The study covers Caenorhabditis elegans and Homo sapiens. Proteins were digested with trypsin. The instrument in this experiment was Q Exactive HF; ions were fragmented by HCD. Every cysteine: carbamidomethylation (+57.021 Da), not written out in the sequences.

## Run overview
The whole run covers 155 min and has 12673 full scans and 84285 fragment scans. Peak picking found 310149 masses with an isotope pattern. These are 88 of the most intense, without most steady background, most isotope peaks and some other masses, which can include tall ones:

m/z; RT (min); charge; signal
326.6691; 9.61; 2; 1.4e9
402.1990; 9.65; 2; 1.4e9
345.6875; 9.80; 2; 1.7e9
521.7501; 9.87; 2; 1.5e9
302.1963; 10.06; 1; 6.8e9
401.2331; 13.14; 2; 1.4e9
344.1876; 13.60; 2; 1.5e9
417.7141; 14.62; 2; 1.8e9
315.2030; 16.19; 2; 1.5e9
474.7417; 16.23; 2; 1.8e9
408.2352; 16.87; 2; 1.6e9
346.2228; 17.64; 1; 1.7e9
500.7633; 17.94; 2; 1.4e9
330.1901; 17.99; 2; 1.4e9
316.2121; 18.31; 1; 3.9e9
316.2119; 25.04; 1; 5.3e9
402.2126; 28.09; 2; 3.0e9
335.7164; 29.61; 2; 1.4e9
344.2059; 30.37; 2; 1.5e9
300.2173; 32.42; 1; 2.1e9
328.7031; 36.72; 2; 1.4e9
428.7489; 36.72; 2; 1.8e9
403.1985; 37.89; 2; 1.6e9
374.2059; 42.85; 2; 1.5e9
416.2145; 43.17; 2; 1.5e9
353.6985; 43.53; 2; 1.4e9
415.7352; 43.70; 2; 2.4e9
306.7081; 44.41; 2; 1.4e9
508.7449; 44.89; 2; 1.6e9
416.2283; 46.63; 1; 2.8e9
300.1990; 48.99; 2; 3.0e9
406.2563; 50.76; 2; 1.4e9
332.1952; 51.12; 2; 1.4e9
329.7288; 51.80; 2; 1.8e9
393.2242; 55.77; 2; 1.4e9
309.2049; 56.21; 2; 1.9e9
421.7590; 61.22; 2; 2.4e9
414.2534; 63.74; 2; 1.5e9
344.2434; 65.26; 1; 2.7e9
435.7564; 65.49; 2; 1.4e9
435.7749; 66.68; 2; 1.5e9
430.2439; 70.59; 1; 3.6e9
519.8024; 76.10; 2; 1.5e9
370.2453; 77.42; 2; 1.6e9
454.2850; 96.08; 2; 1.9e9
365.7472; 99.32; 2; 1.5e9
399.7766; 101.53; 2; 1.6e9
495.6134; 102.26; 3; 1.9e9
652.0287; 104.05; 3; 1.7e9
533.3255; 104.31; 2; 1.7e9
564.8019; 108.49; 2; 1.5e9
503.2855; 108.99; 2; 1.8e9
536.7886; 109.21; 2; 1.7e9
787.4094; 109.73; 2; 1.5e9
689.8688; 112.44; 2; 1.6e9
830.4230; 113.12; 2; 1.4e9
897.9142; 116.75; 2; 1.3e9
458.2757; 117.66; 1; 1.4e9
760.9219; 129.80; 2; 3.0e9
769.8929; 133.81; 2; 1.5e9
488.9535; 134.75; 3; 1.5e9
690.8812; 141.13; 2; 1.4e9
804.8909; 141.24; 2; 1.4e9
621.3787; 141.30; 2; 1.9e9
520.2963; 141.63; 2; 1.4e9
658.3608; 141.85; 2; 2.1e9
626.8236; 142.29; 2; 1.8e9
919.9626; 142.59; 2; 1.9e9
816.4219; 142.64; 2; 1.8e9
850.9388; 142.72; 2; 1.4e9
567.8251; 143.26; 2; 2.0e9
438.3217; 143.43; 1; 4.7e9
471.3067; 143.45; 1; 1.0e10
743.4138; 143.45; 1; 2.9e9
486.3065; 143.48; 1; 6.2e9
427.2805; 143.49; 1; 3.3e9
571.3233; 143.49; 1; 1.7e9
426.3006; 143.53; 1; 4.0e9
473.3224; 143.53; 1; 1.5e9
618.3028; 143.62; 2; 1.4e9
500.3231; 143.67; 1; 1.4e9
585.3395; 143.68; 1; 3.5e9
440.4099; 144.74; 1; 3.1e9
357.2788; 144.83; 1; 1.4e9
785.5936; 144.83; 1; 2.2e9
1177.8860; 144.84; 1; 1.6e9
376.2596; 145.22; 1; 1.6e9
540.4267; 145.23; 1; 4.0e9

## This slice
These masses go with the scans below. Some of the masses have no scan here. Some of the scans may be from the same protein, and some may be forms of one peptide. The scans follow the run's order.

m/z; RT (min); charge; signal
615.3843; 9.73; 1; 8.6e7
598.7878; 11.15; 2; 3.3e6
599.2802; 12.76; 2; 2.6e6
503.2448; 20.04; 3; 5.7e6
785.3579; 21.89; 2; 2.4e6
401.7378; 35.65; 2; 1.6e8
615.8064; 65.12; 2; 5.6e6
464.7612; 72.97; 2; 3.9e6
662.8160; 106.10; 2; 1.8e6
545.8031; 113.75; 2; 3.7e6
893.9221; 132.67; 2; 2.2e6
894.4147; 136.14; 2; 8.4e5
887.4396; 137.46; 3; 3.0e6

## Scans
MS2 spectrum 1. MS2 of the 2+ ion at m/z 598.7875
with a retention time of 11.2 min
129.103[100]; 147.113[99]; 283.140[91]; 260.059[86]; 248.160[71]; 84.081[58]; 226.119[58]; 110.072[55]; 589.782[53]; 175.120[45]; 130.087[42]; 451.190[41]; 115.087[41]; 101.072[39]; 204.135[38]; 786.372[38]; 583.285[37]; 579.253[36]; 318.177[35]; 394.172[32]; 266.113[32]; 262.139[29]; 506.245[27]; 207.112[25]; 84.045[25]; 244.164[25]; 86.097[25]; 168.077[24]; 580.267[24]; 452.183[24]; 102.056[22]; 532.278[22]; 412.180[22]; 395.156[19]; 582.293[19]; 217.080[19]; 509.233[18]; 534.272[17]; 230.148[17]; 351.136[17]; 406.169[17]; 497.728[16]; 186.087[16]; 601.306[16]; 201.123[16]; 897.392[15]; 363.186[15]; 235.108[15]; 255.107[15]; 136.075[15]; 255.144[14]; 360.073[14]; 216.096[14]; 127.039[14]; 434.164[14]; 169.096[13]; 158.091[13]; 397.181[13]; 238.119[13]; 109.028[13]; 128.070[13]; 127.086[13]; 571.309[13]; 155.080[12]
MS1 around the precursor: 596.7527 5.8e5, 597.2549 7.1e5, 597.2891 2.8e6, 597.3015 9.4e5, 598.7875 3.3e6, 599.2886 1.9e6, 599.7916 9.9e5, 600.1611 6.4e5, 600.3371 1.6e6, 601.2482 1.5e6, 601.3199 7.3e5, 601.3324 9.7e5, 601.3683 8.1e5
Assignment: QGPQGEPGQNGK [99%]
Fragment annotation:
ion	m/z
y1-H2O	129.10
y1	147.11
b3	283.14
K-NH3 immonium	84.08
p-H2O(2+)	589.78
y1-NH3	130.09
b5-NH3	451.19
a1	101.07
y2	204.14
y8	786.37
y6-NH3	583.29
b6-H2O	579.25
y3	318.18
b4-NH3	394.17
b3-NH3	266.11
y10(2+)	506.25
E-H2O immonium	84.05
b2-H2O	168.08
E immonium	102.06
internal-PQGE	412.18
internal-PQGEP	509.23
y10-NH3(2+)	497.73
b2	186.09
a3	255.14
a2	158.09
internal-PGQN	397.18

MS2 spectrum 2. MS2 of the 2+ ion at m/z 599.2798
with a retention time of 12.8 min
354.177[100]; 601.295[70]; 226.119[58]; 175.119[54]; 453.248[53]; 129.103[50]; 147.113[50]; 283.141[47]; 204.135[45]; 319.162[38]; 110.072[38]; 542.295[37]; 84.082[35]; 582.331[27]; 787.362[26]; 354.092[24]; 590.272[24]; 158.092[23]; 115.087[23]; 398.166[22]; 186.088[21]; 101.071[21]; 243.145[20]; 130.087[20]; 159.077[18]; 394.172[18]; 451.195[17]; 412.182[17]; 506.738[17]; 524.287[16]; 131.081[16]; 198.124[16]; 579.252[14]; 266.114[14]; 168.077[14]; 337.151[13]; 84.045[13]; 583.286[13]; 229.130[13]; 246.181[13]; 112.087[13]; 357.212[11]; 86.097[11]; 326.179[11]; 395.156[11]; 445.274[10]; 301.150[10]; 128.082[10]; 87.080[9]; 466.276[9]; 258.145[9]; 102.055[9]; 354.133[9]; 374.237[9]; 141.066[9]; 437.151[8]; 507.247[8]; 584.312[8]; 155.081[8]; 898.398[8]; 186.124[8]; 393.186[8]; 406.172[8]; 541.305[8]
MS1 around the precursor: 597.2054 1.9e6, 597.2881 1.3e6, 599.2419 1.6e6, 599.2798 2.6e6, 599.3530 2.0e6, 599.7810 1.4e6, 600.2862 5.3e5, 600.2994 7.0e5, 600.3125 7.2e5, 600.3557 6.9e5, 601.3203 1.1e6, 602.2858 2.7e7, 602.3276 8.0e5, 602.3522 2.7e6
Compared with scan 1, this peptide measures about 0.98 Da heavier. Shared peaks include scan 1's b2, b3, y1 and y2. Shifted by that mass, divided by the ion's charge: scan 1's y3 to 319.16, y8 to 787.36, y10(2+) to 506.74.
Assignment: QGPQGEPGQN[+0.9840]GK [99%]
Fragment annotation:
ion	m/z
y6	601.30
y1-H2O	129.10
y1	147.11
b3	283.14
y2	204.14
y3	319.16
K-NH3 immonium	84.08
y8	787.36
p-H2O(2+)	590.27
a2	158.09
internal-PGQN[+0.9840]	398.17
b2	186.09
a1	101.07
y1-NH3	130.09
b4-NH3	394.17
b5-NH3	451.20
internal-PQGE	412.18
y10(2+)	506.74
b6-H2O	579.25
b3-NH3	266.11
b2-H2O	168.08
E-H2O immonium	84.05
y6(2+)	301.15
E immonium	102.06
y9-NH3	898.40
y2-H2O	186.12
b4-H2O	393.19

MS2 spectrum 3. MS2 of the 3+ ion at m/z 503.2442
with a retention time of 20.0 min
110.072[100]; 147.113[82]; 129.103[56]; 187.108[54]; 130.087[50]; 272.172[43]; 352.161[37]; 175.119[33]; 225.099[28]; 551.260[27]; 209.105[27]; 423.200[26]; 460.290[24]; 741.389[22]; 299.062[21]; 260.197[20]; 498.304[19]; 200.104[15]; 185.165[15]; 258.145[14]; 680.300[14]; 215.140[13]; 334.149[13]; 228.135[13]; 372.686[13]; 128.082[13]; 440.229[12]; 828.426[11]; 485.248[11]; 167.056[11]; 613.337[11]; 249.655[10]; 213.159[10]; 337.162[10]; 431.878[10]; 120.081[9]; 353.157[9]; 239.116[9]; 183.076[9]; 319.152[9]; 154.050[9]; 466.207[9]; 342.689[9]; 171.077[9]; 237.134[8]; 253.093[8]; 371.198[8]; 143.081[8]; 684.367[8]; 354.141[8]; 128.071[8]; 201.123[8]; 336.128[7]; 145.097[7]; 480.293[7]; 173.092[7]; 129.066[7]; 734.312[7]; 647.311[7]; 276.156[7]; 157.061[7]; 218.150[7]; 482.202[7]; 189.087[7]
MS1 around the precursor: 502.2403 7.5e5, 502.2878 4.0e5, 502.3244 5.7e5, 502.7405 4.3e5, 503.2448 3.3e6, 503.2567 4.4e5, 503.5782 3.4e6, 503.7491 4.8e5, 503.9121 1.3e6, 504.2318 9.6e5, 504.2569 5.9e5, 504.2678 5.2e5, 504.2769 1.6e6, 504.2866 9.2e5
Assignment: DVHAQESGADHTLK [99%]
Fragment annotation:
ion	m/z
H immonium	110.07
y1	147.11
y1-H2O	129.10
a2	187.11
y1-NH3	130.09
b3	352.16
internal-DH-CO	225.10
b5	551.26
internal-HA	209.11
b4	423.20
y7	741.39
y2	260.20
y4	498.30
internal-AQ	200.10
b6	680.30
internal-TL	215.14
b3-H2O	334.15
y8	828.43
y5	613.34
y4(2+)	249.66
internal-HAQ	337.16
y12(3+)	431.88
internal-HT	239.12
internal-HAQE	466.21
y6(2+)	342.69
internal-VH	237.13
internal-DH	253.09
y7(2+)	371.20
y6	684.37
internal-DHT	354.14
internal-DHT-H2O	336.13
y4-H2O	480.29
internal-GA	129.07
y12(2+)	647.31

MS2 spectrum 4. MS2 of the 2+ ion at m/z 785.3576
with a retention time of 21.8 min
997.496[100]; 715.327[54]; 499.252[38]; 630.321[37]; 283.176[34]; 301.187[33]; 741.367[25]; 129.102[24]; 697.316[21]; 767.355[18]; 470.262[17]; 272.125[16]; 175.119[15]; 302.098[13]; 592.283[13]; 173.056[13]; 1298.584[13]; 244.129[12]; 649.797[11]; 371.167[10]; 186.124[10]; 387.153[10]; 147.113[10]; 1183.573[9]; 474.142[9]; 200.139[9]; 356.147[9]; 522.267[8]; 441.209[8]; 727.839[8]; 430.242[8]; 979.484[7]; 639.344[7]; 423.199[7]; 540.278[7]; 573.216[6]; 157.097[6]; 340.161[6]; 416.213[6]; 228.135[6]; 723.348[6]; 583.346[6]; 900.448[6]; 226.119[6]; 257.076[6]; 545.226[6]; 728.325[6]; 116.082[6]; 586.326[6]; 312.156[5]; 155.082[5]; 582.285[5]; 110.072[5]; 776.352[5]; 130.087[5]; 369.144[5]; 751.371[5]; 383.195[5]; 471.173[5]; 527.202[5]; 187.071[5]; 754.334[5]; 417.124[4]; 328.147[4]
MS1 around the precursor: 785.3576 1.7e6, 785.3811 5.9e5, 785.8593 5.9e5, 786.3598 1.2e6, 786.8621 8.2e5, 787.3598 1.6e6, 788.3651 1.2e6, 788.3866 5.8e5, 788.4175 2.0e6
Assignment: DGVDGEPGKP[+15.9949]GEDGPK [70%]; else something else [30%]
Fragment annotation:
ion	m/z
y10	997.50
y7	715.33
y10(2+)	499.25
y3-H2O	283.18
y3	301.19
y1-H2O	129.10
y7-H2O	697.32
b3	272.13
internal-DGE	302.10
y12(2+)	592.28
b2	173.06
y13	1298.58
a3	244.13
y13(2+)	649.80
internal-GK	186.12
b4	387.15
y1	147.11
y15(2+)	727.84
y10-H2O	979.48
b6	573.22
internal-GV	157.10
y4	416.21
y9	900.45
internal-PG	155.08
internal-PGKP[+15.9949]GE	582.29
p-H2O(2+)	776.35
y1-NH3	130.09
b4-H2O	369.14
internal-GE	187.07

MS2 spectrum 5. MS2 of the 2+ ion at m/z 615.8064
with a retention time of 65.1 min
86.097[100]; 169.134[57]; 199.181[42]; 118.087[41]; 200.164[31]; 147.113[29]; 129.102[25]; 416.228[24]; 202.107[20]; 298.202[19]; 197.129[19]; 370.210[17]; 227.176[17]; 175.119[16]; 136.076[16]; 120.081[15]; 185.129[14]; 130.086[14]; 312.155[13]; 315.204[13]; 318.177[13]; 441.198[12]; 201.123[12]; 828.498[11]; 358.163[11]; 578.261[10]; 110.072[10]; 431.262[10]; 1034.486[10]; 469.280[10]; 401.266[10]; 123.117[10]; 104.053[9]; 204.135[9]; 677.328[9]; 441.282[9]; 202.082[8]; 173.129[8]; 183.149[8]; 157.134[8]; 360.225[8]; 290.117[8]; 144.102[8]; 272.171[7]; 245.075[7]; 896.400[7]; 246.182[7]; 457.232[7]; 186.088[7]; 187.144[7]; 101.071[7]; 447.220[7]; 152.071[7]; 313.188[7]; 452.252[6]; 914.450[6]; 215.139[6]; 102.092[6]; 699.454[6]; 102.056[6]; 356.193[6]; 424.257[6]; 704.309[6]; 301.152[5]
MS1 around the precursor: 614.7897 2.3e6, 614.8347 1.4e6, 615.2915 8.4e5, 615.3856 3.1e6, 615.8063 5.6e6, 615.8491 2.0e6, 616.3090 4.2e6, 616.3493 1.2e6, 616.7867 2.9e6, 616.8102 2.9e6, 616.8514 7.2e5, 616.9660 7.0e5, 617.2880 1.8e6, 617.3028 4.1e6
Assignment: PVDEIVMENGK [99%]
Fragment annotation:
ion	m/z
L/I immonium	86.10
a2	169.13
y1	147.11
y1-H2O	129.10
b2	197.13
y1-NH3	130.09
b3	312.16
y3	318.18
b4	441.20
internal-DEI	358.16
y5	578.26
y9	1034.49
M immonium	104.05
y2	204.14
y6	677.33
internal-VDEI	457.23
y4	447.22
E immonium	102.06
y3-NH3	301.15

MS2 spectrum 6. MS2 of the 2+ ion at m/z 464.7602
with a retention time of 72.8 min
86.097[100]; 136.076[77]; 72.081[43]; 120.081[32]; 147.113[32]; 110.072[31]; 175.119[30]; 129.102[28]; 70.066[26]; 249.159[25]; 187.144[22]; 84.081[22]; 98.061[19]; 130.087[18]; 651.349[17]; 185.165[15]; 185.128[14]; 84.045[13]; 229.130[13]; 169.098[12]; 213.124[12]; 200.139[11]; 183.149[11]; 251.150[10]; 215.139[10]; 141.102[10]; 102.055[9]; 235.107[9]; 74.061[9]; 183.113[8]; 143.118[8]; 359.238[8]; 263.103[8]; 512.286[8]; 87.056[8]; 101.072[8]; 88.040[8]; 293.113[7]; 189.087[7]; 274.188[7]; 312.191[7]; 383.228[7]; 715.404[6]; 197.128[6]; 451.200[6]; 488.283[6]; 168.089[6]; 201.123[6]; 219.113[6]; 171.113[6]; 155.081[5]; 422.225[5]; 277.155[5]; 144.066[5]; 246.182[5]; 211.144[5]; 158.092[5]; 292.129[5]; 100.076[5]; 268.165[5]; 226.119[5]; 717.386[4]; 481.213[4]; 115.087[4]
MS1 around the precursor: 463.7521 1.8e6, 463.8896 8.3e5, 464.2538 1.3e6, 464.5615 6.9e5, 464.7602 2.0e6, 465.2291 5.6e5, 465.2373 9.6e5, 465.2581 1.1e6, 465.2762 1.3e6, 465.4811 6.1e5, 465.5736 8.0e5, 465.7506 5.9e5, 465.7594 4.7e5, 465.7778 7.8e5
Assignment: TIEPEALR [55%]; else something else [45%]
Fragment annotation:
ion	m/z
L/I immonium	86.10
y1	175.12
P immonium	70.07
a2	187.14
E-H2O immonium	84.05
b2	215.14
E immonium	102.06
a1	74.06
y3	359.24
b2-H2O	197.13
y4	488.28
y1-NH3	158.09

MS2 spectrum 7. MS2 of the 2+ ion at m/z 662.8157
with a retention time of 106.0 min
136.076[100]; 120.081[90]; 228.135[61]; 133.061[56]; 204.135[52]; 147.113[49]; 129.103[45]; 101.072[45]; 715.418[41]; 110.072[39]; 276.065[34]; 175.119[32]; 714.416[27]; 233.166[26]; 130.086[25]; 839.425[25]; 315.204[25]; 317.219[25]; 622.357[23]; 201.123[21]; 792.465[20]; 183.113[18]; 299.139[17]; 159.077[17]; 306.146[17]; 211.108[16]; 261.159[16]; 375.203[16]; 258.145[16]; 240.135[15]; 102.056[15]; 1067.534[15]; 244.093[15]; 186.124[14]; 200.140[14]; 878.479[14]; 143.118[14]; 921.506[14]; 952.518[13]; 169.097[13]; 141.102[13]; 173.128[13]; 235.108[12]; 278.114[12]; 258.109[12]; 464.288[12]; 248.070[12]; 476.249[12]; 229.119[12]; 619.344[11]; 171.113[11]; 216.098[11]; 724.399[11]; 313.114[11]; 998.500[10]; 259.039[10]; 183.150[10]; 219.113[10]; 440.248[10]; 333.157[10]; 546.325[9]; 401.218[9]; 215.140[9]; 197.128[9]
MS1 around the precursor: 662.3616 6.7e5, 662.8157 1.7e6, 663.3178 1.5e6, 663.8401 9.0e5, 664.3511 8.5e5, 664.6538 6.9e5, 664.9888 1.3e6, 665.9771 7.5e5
Assignment: DCQEGISAFIGK [99%]
Fragment annotation:
ion	m/z
F immonium	120.08
y2	204.14
y1	147.11
y1-H2O	129.10
Q immonium	101.07
b2	276.07
y1-NH3	130.09
y3	317.22
y6	622.36
y8	792.47
internal-SAF	306.15
internal-GIS	258.15
internal-GIS-H2O	240.14
E immonium	102.06
y2-H2O	186.12
y9	921.51
y4	464.29
a2	248.07

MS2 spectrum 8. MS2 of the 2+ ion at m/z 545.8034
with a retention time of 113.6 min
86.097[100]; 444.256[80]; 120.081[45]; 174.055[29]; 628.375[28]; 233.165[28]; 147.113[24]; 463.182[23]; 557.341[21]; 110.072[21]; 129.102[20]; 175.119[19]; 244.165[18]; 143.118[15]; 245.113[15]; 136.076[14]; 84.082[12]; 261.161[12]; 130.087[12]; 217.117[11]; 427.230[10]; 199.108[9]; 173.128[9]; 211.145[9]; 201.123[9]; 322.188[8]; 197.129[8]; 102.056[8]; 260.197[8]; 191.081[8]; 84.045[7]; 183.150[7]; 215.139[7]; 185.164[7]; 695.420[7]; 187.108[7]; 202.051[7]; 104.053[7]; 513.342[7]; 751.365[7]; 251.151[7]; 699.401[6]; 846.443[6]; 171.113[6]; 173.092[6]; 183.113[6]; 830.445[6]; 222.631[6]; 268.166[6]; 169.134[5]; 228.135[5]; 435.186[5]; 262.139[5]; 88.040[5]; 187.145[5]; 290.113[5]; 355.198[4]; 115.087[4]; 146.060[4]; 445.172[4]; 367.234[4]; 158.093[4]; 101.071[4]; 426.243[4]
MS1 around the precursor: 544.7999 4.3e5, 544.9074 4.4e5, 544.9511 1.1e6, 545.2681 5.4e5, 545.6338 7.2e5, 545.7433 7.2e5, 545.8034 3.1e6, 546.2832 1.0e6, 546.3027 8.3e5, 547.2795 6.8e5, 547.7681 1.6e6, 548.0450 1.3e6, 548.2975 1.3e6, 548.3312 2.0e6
Assignment: FLMAN[+0.9840]GPLVK [85%]; else something else [15%]
Fragment annotation:
ion	m/z
L/I immonium	86.10
F immonium	120.08
y6	628.38
a2	233.17
y1	147.11
y1-H2O	129.10
K-NH3 immonium	84.08
b2	261.16
y1-NH3	130.09
M immonium	104.05
y5	513.34
y7	699.40
y8	830.45
internal-GPL	268.17
internal-GPLV	367.23

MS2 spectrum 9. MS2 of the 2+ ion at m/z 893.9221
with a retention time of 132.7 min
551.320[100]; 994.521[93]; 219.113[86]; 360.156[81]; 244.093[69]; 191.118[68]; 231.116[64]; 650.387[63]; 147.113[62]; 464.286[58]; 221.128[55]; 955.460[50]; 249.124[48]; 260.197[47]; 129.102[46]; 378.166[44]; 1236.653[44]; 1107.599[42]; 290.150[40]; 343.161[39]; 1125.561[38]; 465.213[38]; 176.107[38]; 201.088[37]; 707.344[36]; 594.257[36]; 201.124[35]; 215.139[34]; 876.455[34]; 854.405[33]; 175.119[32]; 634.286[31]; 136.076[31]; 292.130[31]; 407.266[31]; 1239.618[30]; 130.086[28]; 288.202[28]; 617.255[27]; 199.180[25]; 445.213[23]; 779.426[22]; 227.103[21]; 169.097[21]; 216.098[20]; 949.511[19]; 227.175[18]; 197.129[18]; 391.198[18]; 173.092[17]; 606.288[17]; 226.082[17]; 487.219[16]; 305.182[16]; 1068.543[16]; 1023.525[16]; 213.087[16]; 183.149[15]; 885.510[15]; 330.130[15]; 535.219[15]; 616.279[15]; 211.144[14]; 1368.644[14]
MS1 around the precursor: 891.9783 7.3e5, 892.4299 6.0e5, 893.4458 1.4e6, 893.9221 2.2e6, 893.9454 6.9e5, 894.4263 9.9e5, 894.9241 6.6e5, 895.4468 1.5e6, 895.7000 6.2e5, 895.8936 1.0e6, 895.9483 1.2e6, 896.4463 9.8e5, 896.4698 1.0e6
Assignment: AFAEENGLTFLECSAK [99%]
Fragment annotation:
ion	m/z
b2	219.11
a2	191.12
y1	147.11
y8	955.46
y1-H2O	129.10
b3	290.15
y10	1125.56
y4	465.21
y6	707.34
y5	594.26
y2-NH3	201.12
y7	854.41
y11	1239.62
y1-NH3	130.09
y3	305.18
y9	1068.54
internal-AEE	330.13
y12	1368.64

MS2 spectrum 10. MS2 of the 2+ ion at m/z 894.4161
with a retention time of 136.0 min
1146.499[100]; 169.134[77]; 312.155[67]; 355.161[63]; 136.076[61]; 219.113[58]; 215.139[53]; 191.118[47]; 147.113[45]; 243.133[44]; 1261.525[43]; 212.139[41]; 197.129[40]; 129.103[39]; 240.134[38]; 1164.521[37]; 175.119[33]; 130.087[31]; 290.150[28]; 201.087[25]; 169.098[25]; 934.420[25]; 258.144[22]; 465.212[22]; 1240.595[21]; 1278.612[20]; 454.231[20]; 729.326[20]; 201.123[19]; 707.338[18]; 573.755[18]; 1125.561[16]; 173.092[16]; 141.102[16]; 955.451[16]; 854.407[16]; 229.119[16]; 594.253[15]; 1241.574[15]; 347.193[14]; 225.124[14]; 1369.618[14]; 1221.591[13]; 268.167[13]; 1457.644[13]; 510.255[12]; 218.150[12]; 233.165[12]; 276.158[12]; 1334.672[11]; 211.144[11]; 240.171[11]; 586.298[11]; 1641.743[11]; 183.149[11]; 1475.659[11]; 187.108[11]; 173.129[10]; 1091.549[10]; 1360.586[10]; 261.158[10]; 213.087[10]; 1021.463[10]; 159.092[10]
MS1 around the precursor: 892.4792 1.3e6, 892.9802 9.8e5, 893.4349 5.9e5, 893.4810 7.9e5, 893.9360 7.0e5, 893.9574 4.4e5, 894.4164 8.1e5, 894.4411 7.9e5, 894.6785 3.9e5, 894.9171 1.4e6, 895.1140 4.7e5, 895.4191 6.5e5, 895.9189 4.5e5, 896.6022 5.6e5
Relative to scan 9, the neutral mass is about 0.99 Da heavier. Recurring here: that scan's b3, y1, y4, y5, y6, y7, y8 and y10. Shifted by that mass: scan 9's y11 to 1240.60, y12 to 1369.62.
Assignment: AFAEEN[+0.9840]GLTFLECSAK [99%]
Fragment annotation:
ion	m/z
b2	219.11
a2	191.12
y1	147.11
y1-H2O	129.10
y1-NH3	130.09
b3	290.15
b9	934.42
y4	465.21
y11	1240.60
y2-NH3	201.12
y6	707.34
y10	1125.56
y8	955.45
y7	854.41
y5	594.25
y12	1369.62
y2	218.15

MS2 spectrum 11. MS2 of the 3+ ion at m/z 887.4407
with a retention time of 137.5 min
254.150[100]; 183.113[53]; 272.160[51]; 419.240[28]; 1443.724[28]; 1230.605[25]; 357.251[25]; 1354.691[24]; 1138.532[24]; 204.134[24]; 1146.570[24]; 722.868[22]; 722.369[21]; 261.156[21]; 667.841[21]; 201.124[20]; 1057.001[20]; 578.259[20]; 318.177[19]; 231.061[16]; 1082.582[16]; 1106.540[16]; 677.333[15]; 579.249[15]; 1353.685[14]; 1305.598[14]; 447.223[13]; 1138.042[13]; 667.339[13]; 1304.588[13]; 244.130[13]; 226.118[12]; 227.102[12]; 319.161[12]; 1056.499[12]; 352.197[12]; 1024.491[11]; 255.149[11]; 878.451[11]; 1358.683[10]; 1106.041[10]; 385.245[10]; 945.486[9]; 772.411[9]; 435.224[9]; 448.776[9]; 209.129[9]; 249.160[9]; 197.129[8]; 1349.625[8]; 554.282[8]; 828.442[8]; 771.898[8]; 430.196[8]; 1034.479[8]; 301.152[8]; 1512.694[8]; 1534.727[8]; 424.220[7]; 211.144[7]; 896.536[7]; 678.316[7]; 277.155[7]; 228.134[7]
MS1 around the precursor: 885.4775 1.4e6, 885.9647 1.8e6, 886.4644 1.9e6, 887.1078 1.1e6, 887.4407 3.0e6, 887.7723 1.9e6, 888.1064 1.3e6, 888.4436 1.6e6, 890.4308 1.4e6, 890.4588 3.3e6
Assignment: LSAIYGGTYM[+15.9949]LDKPVDEIVMENGK isolated at M+1 [99%]
Fragment annotation:
ion	m/z
b3-H2O	254.15
b2-H2O	183.11
b3	272.16
y11	1230.61
a4	357.25
y2	204.13
b2	201.12
y19(2+) iso1	1057.00
y5	578.26
y3	318.18
y20-CH4SO(2+) iso1	1106.54
y6	677.33
y4	447.22
y20(2+)	1138.04
internal-DK	244.13
y19(2+)	1056.50
y12	1358.68
y20-CH4SO(2+)	1106.04
b4	385.25
y7-H2O	772.41
internal-SAIY	435.22
internal-IY-CO	249.16
internal-PV	197.13
internal-PVDEI	554.28
y4-NH3	430.20
y9	1034.48
y3-NH3	301.15
internal-IY	277.16

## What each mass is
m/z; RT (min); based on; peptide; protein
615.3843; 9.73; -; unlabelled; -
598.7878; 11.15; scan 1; QGPQGEPGQNGK; col-138
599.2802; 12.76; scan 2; QGPQGEPGQN[+0.9840]GK; col-138
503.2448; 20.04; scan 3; DVHAQESGADHTLK; test-1
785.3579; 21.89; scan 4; DGVDGEPGKP[+15.9949]GEDGPK (uncertain); col-138, if the peptide is right
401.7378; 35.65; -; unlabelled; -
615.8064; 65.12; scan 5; PVDEIVMENGK; gdi-1
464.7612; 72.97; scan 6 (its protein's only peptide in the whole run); TIEPEALR (uncertain); ABCA2, if the peptide is right (rests on one peptide)
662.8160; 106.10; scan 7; DCQEGISAFIGK; ech-2
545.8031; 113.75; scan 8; FLMAN[+0.9840]GPLVK; gdi-1
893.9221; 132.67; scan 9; AFAEENGLTFLECSAK; rab-14
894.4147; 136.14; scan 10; AFAEEN[+0.9840]GLTFLECSAK; rab-14
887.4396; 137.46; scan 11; LSAIYGGTYM[+15.9949]LDKPVDEIVMENGK isolated at M+1; gdi-1

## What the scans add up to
- Scans 5, 8 and 11: 3 peptides of Rab GDP dissociation inhibitor (gdi-1, Q2V4S2). These scans cover residues 81-90 and 242-265 of its 459 residues.